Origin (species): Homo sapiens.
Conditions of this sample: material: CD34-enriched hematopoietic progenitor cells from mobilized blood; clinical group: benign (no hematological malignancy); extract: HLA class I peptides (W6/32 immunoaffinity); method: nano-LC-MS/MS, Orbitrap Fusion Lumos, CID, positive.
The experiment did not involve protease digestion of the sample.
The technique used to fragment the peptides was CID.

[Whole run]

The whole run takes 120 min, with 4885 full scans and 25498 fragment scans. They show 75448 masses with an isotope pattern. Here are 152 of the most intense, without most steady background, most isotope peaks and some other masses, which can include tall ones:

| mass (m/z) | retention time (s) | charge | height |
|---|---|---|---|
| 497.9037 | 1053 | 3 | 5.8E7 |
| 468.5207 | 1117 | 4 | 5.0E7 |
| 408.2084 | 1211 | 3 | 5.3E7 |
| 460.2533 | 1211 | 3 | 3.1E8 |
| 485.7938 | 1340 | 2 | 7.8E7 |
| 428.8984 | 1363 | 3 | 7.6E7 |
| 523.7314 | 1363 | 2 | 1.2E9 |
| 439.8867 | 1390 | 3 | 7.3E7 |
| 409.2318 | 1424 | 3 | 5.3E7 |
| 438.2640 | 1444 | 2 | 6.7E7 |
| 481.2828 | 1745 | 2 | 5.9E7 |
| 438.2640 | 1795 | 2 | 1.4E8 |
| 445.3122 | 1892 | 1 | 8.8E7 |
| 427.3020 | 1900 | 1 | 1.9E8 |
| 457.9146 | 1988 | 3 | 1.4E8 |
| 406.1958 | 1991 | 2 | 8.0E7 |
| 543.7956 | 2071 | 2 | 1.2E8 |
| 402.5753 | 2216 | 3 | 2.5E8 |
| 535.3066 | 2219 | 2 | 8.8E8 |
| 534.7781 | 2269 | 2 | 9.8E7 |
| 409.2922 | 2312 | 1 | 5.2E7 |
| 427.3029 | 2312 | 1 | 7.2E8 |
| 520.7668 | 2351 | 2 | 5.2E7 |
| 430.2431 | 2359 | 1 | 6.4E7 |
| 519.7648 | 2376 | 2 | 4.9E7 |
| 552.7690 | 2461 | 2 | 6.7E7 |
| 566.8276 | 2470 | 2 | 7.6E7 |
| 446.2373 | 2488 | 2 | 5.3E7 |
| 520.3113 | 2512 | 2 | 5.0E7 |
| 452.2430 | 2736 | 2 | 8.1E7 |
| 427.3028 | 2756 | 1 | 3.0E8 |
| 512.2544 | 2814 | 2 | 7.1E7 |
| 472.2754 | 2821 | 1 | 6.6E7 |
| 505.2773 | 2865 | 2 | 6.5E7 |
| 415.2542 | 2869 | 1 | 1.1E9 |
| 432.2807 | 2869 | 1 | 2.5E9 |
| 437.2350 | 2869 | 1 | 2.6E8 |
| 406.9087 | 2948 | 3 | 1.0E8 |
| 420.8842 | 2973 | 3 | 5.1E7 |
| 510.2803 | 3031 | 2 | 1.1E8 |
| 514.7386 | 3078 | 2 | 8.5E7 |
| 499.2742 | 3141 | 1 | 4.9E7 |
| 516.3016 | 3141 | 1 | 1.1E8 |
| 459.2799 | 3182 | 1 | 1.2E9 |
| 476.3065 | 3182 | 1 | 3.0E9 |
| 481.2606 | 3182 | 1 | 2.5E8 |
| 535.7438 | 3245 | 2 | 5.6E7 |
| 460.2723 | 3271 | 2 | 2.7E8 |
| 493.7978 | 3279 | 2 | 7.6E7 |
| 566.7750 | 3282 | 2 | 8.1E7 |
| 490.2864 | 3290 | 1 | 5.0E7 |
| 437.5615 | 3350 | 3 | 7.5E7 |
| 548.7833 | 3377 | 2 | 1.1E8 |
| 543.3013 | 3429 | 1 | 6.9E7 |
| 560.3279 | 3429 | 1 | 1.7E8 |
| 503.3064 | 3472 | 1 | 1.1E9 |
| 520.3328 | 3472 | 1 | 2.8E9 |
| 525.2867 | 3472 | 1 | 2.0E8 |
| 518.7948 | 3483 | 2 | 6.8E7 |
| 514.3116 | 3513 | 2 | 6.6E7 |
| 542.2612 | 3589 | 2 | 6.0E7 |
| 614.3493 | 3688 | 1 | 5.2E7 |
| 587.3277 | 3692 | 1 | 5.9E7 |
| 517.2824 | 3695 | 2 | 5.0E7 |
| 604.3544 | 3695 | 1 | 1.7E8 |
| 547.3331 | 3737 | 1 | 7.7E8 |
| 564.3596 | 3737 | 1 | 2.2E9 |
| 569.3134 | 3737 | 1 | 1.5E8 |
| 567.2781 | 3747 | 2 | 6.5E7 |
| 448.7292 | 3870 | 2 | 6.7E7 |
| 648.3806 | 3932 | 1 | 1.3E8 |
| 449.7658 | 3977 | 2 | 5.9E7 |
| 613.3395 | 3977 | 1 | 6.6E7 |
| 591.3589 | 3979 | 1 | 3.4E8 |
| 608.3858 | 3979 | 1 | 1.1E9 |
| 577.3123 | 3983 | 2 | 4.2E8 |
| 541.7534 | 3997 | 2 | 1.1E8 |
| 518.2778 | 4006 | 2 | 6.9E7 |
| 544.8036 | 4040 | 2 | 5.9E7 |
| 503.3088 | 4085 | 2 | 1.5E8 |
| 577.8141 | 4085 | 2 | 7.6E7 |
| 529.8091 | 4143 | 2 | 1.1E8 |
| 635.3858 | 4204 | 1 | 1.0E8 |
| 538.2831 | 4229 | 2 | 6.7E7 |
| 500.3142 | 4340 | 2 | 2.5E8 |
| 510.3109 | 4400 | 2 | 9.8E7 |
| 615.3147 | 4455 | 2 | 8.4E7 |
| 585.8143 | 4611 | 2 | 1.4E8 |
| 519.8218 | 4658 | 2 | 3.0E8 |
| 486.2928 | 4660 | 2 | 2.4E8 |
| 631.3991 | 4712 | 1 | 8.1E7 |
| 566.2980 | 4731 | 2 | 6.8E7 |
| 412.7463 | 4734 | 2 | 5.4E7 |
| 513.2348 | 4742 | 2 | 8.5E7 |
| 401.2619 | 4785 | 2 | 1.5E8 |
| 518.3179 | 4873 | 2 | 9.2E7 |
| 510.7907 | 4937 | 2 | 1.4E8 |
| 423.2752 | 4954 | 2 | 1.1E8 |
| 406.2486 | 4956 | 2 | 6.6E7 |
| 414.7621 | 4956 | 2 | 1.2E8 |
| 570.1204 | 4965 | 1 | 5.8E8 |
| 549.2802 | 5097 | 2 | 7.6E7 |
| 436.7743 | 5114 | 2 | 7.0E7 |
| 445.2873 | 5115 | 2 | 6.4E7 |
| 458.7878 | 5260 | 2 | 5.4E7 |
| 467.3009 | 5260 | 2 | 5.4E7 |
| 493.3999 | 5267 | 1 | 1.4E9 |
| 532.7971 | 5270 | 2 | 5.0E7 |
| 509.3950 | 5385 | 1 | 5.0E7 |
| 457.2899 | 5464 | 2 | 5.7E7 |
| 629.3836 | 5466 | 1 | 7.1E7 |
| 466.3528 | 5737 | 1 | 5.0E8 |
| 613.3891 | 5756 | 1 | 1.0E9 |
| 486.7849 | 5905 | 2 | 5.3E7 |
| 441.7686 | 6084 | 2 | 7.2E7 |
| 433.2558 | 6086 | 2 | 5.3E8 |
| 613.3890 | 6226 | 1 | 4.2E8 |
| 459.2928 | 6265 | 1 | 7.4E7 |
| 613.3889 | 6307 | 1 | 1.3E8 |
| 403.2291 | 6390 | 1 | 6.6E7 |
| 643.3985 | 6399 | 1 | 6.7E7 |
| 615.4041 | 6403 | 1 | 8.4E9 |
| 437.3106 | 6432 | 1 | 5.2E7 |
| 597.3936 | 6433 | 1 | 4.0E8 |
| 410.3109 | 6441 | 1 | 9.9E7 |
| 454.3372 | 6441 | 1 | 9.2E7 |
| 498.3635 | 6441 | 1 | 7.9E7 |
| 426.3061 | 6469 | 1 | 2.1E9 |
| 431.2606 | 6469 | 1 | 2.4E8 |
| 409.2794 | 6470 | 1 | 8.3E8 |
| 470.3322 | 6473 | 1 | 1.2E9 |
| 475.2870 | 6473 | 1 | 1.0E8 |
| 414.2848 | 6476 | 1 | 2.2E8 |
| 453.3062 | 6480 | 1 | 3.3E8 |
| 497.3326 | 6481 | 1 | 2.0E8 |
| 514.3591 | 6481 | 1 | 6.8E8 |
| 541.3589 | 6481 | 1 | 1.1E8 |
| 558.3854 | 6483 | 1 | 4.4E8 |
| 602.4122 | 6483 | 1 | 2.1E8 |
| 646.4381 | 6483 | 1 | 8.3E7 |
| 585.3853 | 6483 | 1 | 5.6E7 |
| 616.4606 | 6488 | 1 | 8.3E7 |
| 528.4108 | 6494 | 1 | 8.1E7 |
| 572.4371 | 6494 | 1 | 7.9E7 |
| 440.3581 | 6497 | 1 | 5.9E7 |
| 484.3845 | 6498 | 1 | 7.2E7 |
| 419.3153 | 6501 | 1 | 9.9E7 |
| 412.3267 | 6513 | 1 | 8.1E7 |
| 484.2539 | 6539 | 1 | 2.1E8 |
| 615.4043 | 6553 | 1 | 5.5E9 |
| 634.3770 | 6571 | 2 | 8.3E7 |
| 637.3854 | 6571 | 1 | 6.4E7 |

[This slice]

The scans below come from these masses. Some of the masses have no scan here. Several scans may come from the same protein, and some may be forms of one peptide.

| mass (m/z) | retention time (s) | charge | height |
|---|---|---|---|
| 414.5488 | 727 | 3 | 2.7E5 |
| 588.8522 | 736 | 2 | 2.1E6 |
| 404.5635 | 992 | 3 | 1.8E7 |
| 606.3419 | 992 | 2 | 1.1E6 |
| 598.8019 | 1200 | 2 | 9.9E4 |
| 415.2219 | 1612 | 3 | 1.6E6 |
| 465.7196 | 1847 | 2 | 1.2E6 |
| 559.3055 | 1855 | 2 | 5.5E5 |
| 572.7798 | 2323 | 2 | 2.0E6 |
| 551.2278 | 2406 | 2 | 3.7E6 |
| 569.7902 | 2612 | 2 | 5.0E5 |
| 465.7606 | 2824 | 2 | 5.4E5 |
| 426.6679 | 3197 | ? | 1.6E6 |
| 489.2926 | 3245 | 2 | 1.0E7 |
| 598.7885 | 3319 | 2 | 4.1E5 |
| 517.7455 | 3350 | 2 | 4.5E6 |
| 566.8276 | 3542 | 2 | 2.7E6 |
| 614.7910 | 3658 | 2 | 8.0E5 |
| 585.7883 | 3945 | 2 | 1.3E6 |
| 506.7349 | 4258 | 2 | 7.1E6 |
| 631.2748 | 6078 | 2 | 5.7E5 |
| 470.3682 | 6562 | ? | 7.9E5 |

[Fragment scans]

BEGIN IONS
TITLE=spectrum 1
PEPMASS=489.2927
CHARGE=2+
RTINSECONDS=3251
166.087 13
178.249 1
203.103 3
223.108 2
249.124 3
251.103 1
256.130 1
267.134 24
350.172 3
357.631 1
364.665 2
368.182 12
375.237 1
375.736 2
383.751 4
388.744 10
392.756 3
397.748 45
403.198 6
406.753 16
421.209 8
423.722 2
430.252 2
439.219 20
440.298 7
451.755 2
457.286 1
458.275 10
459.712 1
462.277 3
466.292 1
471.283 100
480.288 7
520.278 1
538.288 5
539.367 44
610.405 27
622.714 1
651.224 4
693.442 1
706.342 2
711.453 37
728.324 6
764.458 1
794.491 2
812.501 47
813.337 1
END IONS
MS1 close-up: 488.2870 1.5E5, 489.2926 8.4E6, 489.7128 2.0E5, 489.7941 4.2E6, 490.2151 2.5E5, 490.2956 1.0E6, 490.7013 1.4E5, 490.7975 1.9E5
Peaks accounted for: [(166.087, "y1 +F"), (267.134, "y2 +T"), (368.182, "y3 +T"), (439.219, "y4 +A"), (538.288, "y5 +V"), (764.458, "y7 +LL"), (440.298, "b4"), (539.367, "b5 +V"), (610.405, "b6 +A"), (711.453, "b7 +T"), (812.501, "b8 +T"), (406.753, "b8²⁺"), (249.124, "y2-H2O"), (350.172, "y3-H2O"), (421.209, "y4-H2O"), (520.278, "y5-H2O"), (693.442, "b7-H2O"), (794.491, "b8-H2O"), (397.748, "b8-H2O²⁺"), (480.288, "prec-H2O²⁺"), (203.103, "internal-TT")]
Proposed sequence: GRLLVATTF [99%]

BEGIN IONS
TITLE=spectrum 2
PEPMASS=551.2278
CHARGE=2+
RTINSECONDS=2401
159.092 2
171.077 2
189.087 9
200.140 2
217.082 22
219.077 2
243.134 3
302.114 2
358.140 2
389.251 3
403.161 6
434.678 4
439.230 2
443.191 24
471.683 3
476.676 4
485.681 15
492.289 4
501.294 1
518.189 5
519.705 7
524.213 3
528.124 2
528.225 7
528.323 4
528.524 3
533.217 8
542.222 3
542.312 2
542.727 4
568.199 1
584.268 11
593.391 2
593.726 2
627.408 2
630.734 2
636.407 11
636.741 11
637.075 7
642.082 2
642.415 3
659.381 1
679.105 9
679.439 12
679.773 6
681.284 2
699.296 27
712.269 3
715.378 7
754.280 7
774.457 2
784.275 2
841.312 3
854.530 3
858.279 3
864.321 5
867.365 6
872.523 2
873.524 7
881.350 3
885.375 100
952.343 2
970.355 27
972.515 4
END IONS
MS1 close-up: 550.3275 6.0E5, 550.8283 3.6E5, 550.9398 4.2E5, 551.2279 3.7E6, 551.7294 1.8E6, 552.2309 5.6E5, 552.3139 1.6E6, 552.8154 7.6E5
Peaks accounted for: [(584.268, "y5"), (699.296, "y6 +D"), (885.375, "y7 +W"), (443.191, "y7²⁺"), (217.082, "b2 +SE"), (403.161, "b3 +W"), (518.189, "b4 +D"), (712.269, "b6 +GH"), (841.312, "b7 +E"), (970.355, "b8 +E"), (485.681, "b8²⁺"), (243.134, "y2-H2O"), (681.284, "y6-H2O"), (867.365, "y7-H2O"), (952.343, "b8-H2O"), (476.676, "b8-H2O²⁺"), (189.087, "a2"), (542.222, "prec-H2O²⁺"), (302.114, "internal-WD"), (159.092, "imm W")]
Proposed sequence: SEWDGHEEL [99%]

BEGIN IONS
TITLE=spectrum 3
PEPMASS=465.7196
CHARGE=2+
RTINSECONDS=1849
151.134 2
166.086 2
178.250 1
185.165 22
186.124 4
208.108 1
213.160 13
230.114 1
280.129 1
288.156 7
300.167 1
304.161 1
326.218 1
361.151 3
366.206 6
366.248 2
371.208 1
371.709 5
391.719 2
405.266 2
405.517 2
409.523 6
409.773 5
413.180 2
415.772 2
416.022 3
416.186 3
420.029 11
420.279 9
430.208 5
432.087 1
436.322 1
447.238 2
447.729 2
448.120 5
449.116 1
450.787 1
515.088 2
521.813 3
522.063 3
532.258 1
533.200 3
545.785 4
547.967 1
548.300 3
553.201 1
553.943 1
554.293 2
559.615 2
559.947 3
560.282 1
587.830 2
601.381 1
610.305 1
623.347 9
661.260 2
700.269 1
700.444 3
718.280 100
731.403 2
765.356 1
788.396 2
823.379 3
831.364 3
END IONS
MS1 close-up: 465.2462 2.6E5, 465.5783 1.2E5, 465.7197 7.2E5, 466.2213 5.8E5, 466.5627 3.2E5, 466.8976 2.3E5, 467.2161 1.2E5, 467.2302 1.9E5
Peaks accounted for: [(166.086, "y1 +F"), (533.200, "y4 +DHD"), (661.260, "y5 +Q"), (718.280, "y6 +G"), (831.364, "y7 +I"), (416.186, "y7²⁺"), (213.160, "b2 +VI"), (765.356, "b7"), (700.269, "y6-H2O"), (185.165, "a2")]
Proposed sequence: VIGQDHDF [99%]

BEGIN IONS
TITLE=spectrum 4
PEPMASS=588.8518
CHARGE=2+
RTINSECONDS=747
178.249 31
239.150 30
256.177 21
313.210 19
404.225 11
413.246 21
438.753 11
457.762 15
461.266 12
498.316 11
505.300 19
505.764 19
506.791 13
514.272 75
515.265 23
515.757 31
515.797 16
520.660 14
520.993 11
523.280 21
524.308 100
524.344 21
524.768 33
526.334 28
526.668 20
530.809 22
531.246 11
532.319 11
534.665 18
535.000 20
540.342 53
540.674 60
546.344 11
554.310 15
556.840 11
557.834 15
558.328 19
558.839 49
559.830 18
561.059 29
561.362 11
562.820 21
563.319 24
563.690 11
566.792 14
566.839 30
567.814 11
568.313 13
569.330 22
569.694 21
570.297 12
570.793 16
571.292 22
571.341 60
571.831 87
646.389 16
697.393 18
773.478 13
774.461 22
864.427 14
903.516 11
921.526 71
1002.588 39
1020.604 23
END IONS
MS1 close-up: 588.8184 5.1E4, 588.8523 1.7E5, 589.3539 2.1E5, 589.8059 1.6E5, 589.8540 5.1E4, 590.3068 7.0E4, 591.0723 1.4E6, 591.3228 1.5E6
Peaks accounted for: [(404.225, "y3 +TQR"), (532.319, "y4 +K"), (774.461, "y7 +GGK"), (921.526, "y8 +F"), (461.266, "y8²⁺"), (256.177, "b2 +VR"), (773.478, "b7"), (1002.588, "b9 +TQ"), (903.516, "y8-H2O"), (530.809, "y9-NH3²⁺"), (239.150, "b2-NH3")]
Proposed sequence: VRFGGKKTQR [99%]

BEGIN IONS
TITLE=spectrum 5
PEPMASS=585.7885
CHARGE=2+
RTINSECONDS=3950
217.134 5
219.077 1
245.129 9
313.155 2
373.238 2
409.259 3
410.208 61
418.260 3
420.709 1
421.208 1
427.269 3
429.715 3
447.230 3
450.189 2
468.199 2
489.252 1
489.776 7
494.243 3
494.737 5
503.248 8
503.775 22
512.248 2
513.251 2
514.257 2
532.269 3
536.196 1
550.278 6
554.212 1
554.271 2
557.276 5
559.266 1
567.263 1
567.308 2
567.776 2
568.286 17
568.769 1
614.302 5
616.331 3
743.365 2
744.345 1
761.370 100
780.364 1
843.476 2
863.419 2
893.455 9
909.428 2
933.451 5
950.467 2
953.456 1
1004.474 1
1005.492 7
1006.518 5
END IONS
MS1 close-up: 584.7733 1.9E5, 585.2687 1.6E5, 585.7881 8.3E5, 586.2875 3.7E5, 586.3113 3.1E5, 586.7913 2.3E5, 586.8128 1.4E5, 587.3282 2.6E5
Peaks accounted for: [(313.155, "y2 +FF"), (410.208, "y3 +P"), (557.276, "y4 +F"), (513.251, "b4"), (614.302, "b5 +T"), (761.370, "b6 +F"), (429.715, "b7²⁺ +P"), (1005.492, "b8 +F"), (503.248, "b8²⁺"), (743.365, "b6-H2O"), (744.345, "b6-NH3"), (420.709, "b7-H2O²⁺"), (494.243, "b8-H2O²⁺"), (494.737, "b8-NH3²⁺"), (217.134, "internal-FP-CO"), (245.129, "internal-FP"), (421.208, "b7-H2O²⁺ M+1")]
Proposed sequence: RQNNTFPFF [99%]

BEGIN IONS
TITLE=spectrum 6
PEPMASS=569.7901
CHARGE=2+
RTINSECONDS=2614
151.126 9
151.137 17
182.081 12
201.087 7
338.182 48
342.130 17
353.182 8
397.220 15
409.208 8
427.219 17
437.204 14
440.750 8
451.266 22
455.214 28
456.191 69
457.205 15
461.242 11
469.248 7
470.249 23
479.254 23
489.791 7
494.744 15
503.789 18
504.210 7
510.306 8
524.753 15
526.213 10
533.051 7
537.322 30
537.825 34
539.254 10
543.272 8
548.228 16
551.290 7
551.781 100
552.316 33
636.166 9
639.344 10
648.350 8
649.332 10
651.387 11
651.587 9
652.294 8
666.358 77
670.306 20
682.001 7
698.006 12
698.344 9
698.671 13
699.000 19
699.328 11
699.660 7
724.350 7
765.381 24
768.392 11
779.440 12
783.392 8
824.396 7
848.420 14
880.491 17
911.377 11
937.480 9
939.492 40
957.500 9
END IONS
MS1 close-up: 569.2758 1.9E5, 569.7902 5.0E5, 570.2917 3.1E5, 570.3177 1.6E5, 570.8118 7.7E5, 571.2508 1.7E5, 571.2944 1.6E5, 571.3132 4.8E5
Peaks accounted for: [(182.081, "y1 +Y"), (338.182, "y2 +R"), (451.266, "y3 +L"), (552.316, "y4 +T"), (666.358, "y5 +N"), (779.440, "y6 +L"), (880.491, "y7 +T"), (440.750, "y7²⁺"), (957.500, "b8"), (479.254, "b8²⁺"), (648.350, "y5-H2O"), (649.332, "y5-NH3"), (342.130, "b3-H2O"), (455.214, "b4-H2O"), (670.306, "b6-H2O"), (783.392, "b7-H2O"), (939.492, "b8-H2O"), (470.249, "b8-H2O²⁺")]
Proposed sequence: EETLNTLRY [99%]

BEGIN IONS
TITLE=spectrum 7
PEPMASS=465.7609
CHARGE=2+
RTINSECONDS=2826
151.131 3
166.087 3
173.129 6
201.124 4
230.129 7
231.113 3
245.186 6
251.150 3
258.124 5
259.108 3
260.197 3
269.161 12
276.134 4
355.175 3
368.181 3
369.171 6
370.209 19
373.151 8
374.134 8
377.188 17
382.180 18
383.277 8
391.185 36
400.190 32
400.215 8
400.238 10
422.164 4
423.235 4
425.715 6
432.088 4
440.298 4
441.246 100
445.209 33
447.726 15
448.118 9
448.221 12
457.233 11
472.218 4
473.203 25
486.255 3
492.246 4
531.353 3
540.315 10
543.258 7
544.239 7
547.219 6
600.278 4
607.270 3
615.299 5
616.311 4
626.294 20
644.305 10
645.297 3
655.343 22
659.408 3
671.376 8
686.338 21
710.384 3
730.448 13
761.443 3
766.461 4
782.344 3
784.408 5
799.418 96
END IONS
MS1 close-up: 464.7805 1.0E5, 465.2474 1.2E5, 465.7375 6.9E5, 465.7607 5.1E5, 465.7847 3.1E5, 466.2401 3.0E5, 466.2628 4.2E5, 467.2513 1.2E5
Peaks accounted for: [(245.186, "y2 +LL"), (486.255, "b4"), (615.299, "b5 +E"), (686.338, "b6 +A"), (799.418, "b7 +L"), (400.215, "b7²⁺"), (784.408, "y7-H2O")]
Proposed sequence: KLDEEALL [90%]

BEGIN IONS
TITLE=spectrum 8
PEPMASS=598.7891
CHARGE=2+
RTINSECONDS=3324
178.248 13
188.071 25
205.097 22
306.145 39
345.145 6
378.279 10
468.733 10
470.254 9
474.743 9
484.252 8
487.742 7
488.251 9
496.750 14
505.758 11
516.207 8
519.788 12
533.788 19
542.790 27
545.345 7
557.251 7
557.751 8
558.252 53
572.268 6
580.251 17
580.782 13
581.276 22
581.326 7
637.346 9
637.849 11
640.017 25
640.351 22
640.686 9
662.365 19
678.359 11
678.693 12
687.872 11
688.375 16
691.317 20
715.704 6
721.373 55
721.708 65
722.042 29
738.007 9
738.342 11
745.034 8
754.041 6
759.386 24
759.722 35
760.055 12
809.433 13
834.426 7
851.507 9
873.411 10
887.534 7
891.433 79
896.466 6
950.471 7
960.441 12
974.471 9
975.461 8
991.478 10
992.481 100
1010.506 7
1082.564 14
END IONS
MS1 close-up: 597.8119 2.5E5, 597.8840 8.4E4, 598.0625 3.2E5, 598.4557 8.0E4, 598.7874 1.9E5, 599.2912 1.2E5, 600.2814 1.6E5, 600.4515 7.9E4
Peaks accounted for: [(205.097, "y1 +W"), (306.145, "y2 +T"), (662.365, "y5 +RSL"), (809.433, "y6 +F"), (896.466, "y7 +S"), (1010.506, "y8 +N"), (505.758, "y8²⁺"), (691.317, "b6"), (891.433, "b8 +SL"), (992.481, "b9 +T"), (496.750, "b9²⁺"), (488.251, "y4-H2O"), (974.471, "b9-H2O"), (975.461, "b9-NH3"), (487.742, "b9-H2O²⁺")]
Proposed sequence: GENSFRSLTW [99%]

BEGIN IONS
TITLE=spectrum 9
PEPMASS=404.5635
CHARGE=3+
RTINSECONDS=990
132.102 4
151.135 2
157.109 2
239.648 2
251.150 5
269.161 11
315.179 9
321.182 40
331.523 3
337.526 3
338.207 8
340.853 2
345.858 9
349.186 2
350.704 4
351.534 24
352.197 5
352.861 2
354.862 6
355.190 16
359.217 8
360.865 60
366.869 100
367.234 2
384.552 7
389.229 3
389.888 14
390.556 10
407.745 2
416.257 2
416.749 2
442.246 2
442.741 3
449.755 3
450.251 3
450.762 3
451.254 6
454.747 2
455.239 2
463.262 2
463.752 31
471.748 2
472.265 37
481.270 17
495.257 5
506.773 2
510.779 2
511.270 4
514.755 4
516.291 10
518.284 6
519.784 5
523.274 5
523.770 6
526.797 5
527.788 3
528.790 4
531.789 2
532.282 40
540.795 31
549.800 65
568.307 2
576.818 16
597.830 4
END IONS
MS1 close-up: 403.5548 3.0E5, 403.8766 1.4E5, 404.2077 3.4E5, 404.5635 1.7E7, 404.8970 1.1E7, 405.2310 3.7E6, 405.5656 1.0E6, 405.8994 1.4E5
Peaks accounted for: [(132.102, "y1 +L"), (269.161, "y2 +H"), (495.257, "y4 +PE"), (157.109, "b2²⁺ +RR"), (359.217, "b5²⁺ +FTR"), (407.745, "b6²⁺ +P"), (472.265, "b7²⁺ +E"), (540.795, "b8²⁺ +H"), (251.150, "y2-H2O"), (519.784, "y8-NH3²⁺"), (350.704, "b5-NH3²⁺"), (463.262, "b7-H2O²⁺"), (463.752, "b7-NH3²⁺"), (531.789, "b8-H2O²⁺"), (532.282, "b8-NH3²⁺")]
Proposed sequence: RRFTRPEHL [99%]

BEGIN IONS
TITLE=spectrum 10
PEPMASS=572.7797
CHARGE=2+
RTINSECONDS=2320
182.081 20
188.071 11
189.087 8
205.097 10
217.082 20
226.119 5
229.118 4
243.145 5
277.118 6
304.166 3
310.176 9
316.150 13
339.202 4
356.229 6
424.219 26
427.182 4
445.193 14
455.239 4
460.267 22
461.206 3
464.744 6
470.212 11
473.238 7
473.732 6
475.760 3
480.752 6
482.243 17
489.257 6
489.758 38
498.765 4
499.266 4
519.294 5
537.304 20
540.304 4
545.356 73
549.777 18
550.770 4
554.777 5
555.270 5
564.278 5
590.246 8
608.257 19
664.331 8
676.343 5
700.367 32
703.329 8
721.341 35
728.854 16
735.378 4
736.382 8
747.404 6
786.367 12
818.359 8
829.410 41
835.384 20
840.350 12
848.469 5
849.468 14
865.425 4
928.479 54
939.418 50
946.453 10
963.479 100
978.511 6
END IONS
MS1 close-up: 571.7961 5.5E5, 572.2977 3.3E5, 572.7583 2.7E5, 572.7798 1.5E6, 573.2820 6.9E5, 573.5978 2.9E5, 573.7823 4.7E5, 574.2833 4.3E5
Peaks accounted for: [(182.081, "y1 +Y"), (310.176, "y2 +K"), (424.219, "y3 +N"), (537.304, "y4 +I"), (700.367, "y5 +Y"), (829.410, "y6 +E"), (928.479, "y7 +V"), (464.744, "y7²⁺"), (217.082, "b2 +SE"), (316.150, "b3 +V"), (445.193, "b4 +E"), (608.257, "b5 +Y"), (721.341, "b6 +I"), (835.384, "b7 +N"), (963.479, "b8 +K"), (482.243, "b8²⁺"), (519.294, "y4-H2O"), (427.182, "b4-H2O"), (590.246, "b5-H2O"), (703.329, "b6-H2O"), (818.359, "b7-NH3"), (946.453, "b8-NH3"), (473.238, "b8-H2O²⁺"), (473.732, "b8-NH3²⁺"), (189.087, "a2"), (229.118, "internal-EV"), (243.145, "internal-NK"), (356.229, "internal-INK")]
Proposed sequence: SEVEYINKY [99%]

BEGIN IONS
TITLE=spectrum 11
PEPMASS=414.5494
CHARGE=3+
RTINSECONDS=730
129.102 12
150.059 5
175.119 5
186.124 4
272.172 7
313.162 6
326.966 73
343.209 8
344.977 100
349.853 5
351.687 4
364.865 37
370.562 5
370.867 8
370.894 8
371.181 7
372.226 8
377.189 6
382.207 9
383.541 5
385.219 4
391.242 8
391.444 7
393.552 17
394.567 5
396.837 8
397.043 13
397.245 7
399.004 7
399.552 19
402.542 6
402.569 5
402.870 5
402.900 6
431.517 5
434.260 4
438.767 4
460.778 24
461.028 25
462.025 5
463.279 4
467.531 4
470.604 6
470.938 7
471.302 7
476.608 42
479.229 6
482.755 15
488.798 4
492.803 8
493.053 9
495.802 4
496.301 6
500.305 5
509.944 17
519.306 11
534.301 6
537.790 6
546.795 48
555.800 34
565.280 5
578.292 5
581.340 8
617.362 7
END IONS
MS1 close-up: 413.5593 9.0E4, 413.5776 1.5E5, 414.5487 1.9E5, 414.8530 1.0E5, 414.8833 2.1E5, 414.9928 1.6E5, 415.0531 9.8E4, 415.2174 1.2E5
Peaks accounted for: [(150.059, "y1 +M"), (479.229, "y5"), (578.292, "b4"), (382.207, "b6²⁺ +GK"), (482.755, "b9²⁺ +GSG"), (546.795, "b10²⁺ +K"), (537.790, "b10-H2O²⁺")]
Proposed sequence: HRFHGKGSGKM [90%]

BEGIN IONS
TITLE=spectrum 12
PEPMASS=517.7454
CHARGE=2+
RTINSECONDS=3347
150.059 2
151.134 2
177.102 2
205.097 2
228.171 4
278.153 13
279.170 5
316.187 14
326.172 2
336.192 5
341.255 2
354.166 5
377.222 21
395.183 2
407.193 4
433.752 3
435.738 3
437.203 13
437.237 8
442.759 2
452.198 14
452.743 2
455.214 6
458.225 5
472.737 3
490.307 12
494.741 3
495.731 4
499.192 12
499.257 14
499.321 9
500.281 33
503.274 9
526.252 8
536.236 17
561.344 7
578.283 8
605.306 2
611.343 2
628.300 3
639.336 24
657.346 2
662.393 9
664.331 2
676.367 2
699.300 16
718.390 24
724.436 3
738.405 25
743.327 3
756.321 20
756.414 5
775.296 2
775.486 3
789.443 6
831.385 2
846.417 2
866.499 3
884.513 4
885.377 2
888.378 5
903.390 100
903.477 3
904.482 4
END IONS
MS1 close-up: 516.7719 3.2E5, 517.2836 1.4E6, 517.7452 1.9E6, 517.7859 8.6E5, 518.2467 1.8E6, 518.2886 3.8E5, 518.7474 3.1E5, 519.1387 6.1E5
Peaks accounted for: [(279.170, "y2 +FL"), (336.192, "y3 +G"), (499.257, "y4 +Y"), (628.300, "y5 +E"), (743.327, "y6 +D"), (407.193, "b3 +KYD"), (536.236, "b4 +E"), (699.300, "b5 +Y"), (756.321, "b6 +G"), (903.390, "b7 +F"), (452.198, "b7²⁺"), (888.378, "y7-H2O"), (885.377, "b7-H2O")]
Proposed sequence: KYDEYGFL [99%]

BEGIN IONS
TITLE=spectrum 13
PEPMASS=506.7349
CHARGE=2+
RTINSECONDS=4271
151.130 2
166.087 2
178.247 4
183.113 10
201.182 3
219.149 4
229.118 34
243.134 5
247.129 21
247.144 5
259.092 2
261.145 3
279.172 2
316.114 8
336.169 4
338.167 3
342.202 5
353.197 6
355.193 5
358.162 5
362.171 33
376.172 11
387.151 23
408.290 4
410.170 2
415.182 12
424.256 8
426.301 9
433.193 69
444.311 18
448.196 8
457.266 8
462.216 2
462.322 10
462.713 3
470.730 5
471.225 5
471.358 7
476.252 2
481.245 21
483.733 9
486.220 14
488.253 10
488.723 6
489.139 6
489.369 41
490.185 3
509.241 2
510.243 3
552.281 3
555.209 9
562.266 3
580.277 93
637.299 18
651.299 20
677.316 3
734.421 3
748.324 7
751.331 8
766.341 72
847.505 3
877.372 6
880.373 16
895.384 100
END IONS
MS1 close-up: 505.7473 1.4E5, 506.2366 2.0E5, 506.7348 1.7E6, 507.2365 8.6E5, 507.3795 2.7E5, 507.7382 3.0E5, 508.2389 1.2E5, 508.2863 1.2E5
Peaks accounted for: [(247.129, "y2 +EV"), (376.172, "y3 +E"), (433.193, "y4 +G"), (651.299, "y6 +FA"), (247.144, "b2 +VF"), (362.171, "b3 +D"), (509.241, "b4 +F"), (580.277, "b5 +A"), (637.299, "b6 +G"), (766.341, "b7 +E"), (895.384, "b8 +E"), (229.118, "y2-H2O"), (358.162, "y3-H2O"), (415.182, "y4-H2O"), (486.220, "y5-H2O"), (562.266, "b5-H2O"), (748.324, "b7-H2O"), (877.372, "b8-H2O"), (219.149, "a2"), (481.245, "a4"), (552.281, "a5"), (259.092, "internal-EE"), (316.114, "internal-GEE"), (387.151, "internal-AGEE"), (410.170, "internal-FDF")]
Proposed sequence: VFDFAGEEV [99%]

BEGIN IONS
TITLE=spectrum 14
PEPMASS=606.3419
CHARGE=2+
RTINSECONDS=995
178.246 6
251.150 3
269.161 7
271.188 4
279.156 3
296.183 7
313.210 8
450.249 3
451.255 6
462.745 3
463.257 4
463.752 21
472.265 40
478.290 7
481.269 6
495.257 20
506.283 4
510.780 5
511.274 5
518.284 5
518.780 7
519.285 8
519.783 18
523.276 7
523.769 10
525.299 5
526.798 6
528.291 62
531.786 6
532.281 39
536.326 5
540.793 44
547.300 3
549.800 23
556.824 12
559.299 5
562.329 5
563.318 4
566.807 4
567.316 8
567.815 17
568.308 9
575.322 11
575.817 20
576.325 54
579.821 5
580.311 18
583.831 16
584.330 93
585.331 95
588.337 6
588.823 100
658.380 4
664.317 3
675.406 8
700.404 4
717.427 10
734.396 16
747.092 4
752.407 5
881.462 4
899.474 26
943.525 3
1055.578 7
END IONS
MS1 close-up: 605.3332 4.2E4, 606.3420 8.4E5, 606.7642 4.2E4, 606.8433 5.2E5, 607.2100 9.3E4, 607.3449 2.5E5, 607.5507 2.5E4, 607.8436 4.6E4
The same neutral mass as scan 9, at another charge and at about the same time. Recurring here: that scan's b7²⁺, b8²⁺, y2 and y4.
Peaks accounted for: [(269.161, "y2 +HL"), (495.257, "y4 +PE"), (752.407, "y6 +TR"), (899.474, "y7 +F"), (1055.578, "y8 +R"), (528.291, "y8²⁺"), (313.210, "b2 +RR"), (717.427, "b5 +FTR"), (943.525, "b7 +PE"), (472.265, "b7²⁺"), (540.793, "b8²⁺ +H"), (251.150, "y2-H2O"), (734.396, "y6-H2O"), (881.462, "y7-H2O"), (519.285, "y8-H2O²⁺"), (519.783, "y8-NH3²⁺"), (296.183, "b2-NH3"), (700.404, "b5-NH3"), (463.257, "b7-H2O²⁺"), (463.752, "b7-NH3²⁺"), (531.786, "b8-H2O²⁺"), (532.281, "b8-NH3²⁺")]
Proposed sequence: RRFTRPEHL [99%]

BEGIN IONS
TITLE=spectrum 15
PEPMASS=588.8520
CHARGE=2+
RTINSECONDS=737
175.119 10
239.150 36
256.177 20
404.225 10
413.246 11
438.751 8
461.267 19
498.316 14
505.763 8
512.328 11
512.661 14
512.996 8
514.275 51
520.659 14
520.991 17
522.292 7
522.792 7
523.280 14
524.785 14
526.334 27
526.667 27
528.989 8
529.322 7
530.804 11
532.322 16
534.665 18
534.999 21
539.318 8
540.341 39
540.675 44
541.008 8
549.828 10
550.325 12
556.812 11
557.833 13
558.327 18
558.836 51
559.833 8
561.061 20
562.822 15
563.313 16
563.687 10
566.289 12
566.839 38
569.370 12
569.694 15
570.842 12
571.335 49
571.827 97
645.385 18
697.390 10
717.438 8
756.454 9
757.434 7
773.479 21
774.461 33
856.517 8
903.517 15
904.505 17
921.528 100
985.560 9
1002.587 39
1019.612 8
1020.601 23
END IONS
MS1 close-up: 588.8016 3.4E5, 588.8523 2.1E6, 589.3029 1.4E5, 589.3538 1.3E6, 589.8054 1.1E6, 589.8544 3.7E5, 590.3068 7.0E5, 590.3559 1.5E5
Same precursor as scan 4 and at about the same time. Recurring here: that scan's b2, b7, b9, y3, y4, y7, y8 and y8²⁺.
Peaks accounted for: [(175.119, "y1 +R"), (404.225, "y3 +TQ"), (532.322, "y4 +K"), (717.438, "y6 +GK"), (774.461, "y7 +G"), (921.528, "y8 +F"), (461.267, "y8²⁺"), (539.318, "y9²⁺ +R"), (256.177, "b2 +VR"), (645.385, "b6"), (773.479, "b7 +K"), (1002.587, "b9 +TQ"), (757.434, "y7-NH3"), (903.517, "y8-H2O"), (904.505, "y8-NH3"), (530.804, "y9-NH3²⁺"), (239.150, "b2-NH3"), (756.454, "b7-NH3"), (856.517, "b8-H2O"), (985.560, "b9-NH3")]
Proposed sequence: VRFGGKKTQR [99%]

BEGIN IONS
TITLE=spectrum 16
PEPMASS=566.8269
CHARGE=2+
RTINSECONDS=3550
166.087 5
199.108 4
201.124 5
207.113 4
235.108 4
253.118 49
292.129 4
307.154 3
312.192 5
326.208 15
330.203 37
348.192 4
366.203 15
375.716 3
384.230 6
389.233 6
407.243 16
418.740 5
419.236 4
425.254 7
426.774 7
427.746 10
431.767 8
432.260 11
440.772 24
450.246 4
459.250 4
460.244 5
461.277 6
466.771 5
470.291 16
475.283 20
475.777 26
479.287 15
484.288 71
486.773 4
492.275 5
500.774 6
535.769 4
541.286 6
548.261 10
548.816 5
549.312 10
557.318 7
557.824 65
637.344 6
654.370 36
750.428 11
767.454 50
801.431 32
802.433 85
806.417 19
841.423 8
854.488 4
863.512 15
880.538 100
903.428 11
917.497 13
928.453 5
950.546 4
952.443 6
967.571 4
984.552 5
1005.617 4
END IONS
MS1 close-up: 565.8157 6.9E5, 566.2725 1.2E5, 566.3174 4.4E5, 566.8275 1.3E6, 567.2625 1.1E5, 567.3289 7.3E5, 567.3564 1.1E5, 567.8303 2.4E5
Peaks accounted for: [(166.087, "y1 +F"), (253.118, "y2 +S"), (366.203, "y3 +L"), (479.287, "y4 +L"), (541.286, "b4"), (654.370, "b5 +I"), (767.454, "b6 +L"), (384.230, "b6²⁺"), (880.538, "b7 +L"), (440.772, "b7²⁺"), (967.571, "b8 +S"), (484.288, "b8²⁺"), (235.108, "y2-H2O"), (348.192, "y3-H2O"), (461.277, "y4-H2O"), (637.344, "b5-NH3"), (750.428, "b6-NH3"), (375.716, "b6-NH3²⁺"), (863.512, "b7-NH3"), (431.767, "b7-H2O²⁺"), (432.260, "b7-NH3²⁺"), (950.546, "b8-NH3"), (475.283, "b8-H2O²⁺"), (475.777, "b8-NH3²⁺"), (557.824, "prec-H2O²⁺"), (201.124, "internal-LS")]
Proposed sequence: QRQQILLSF [98%]

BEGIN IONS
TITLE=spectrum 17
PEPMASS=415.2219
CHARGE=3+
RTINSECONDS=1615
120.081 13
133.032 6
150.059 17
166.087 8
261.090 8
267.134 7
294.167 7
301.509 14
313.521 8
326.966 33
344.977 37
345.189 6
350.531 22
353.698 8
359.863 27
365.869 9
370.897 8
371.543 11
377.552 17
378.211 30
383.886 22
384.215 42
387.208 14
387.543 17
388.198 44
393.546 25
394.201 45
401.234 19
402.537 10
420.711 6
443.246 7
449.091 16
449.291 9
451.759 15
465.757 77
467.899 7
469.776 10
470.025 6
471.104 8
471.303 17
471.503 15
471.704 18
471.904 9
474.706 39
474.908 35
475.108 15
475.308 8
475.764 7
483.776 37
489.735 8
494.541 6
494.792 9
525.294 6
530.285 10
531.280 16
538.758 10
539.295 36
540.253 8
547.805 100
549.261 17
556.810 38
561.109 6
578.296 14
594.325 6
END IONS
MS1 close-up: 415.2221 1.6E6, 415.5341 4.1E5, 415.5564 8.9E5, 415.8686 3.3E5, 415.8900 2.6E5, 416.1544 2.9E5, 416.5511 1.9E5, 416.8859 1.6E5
Peaks accounted for: [(150.059, "y1 +M"), (294.167, "b2 +HR"), (578.296, "b4 +FH"), (353.698, "b5²⁺ +K"), (483.776, "b7²⁺ +IF"), (547.805, "b8²⁺ +Q"), (261.090, "y2-NH3"), (345.189, "b5-NH3²⁺"), (401.234, "b6-H2O²⁺"), (539.295, "b8-NH3²⁺"), (120.081, "imm F")]
Proposed sequence: HRFHKIFQM [99%]

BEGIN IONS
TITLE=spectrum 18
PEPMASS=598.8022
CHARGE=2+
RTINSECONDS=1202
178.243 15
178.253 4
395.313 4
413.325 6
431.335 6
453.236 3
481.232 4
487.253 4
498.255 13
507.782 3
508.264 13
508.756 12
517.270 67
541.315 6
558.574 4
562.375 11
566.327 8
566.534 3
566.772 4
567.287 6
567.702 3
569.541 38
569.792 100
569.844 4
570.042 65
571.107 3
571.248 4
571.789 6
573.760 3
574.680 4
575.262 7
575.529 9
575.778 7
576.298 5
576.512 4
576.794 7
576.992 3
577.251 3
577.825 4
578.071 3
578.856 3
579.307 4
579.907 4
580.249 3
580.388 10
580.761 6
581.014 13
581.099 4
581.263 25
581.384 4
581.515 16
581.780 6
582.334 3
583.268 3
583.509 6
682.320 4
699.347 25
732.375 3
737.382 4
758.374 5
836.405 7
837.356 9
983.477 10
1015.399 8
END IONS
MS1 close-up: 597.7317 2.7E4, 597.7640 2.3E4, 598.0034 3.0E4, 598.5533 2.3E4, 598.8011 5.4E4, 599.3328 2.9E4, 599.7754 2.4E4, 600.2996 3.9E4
Peaks accounted for: [(699.347, "y5"), (836.405, "y6 +H"), (983.477, "y7 +F"), (498.255, "b4"), (758.374, "b6 +PY"), (508.264, "b8²⁺ +TR"), (682.320, "y5-NH3"), (481.232, "b4-NH3")]
Proposed sequence: GRFHPYTRY [90%]

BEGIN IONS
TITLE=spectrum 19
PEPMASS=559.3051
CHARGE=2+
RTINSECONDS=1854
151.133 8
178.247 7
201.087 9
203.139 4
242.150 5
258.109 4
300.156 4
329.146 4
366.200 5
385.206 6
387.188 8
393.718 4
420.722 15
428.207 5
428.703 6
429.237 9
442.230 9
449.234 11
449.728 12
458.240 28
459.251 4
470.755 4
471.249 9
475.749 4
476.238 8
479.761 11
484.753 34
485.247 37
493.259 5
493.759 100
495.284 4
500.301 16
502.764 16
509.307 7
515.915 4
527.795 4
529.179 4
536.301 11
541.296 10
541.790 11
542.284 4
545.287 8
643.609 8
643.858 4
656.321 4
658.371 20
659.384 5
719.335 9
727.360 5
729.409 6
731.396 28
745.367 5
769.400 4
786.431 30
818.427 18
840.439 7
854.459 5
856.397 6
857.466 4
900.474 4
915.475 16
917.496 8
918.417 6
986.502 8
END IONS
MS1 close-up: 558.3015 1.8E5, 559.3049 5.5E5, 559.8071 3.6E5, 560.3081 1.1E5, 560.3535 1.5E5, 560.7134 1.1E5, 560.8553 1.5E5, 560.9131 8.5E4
Peaks accounted for: [(203.139, "y2 +AI"), (545.287, "b4"), (658.371, "b5 +I"), (786.431, "b6 +Q"), (393.718, "b6²⁺"), (915.475, "b7 +E"), (458.240, "b7²⁺"), (986.502, "b8 +A"), (493.759, "b8²⁺"), (442.230, "y4-H2O"), (769.400, "b6-NH3"), (385.206, "b6-NH3²⁺"), (449.234, "b7-H2O²⁺"), (449.728, "b7-NH3²⁺"), (484.753, "b8-H2O²⁺"), (485.247, "b8-NH3²⁺"), (201.087, "internal-EA"), (242.150, "internal-IQ"), (258.109, "internal-QE"), (329.146, "internal-QEA")]
Proposed sequence: KRMEIQEAI [99%]

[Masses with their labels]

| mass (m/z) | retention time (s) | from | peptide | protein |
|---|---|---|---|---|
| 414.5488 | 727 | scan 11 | HRFHGKGSGKM | SART1 |
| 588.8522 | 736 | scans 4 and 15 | VRFGGKKTQR | XRN1 |
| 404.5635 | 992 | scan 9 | RRFTRPEHL | USP22 (or a close relative) |
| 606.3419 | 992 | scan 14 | RRFTRPEHL | USP22 (or a close relative) |
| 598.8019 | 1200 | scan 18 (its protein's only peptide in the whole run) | GRFHPYTRY | BLZF1 (rests on one peptide) |
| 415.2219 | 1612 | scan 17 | HRFHKIFQM | USP4 |
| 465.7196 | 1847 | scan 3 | VIGQDHDF | SP100 |
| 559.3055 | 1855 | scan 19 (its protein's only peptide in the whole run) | KRMEIQEAI | SMARCD2 (rests on one peptide) |
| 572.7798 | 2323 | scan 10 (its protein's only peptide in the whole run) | SEVEYINKY | TDRD9 (rests on one peptide) |
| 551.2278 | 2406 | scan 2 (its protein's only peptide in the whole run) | SEWDGHEEL | BIN2 (rests on one peptide) |
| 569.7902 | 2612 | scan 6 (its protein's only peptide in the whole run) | EETLNTLRY | KIF4A (rests on one peptide) |
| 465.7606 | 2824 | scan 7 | KLDEEALL | SART1 |
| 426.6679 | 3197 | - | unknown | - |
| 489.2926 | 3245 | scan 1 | GRLLVATTF | IARS1 |
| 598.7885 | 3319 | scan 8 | GENSFRSLTW | SP100 |
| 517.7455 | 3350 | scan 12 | KYDEYGFL | TBC1D2 |
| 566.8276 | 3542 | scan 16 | QRQQILLSF | ANXA11 |
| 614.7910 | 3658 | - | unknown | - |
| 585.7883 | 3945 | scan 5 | RQNNTFPFF | TBC1D2 |
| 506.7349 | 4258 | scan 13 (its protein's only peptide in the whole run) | VFDFAGEEV | CFDP1 (rests on one peptide) |
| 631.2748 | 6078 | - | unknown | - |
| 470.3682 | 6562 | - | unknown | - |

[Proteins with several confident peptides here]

- Scans 3 and 8: 2 peptides of Nuclear autoantigen Sp-100 (SP100, P23497). These scans cover residues 177-186 and 399-406 of its 879 residues.
- Scans 5 and 12: 2 peptides of TBC1 domain family member 2A (TBC1D2, Q9BYX2). These scans cover residues 286-294 and 559-566 of its 928 residues.
- Scans 7 and 11: 2 peptides of U4/U6.U5 tri-snRNP-associated protein 1 (SART1, O43290). These scans cover residues 731-741 and 749-756 of its 800 residues.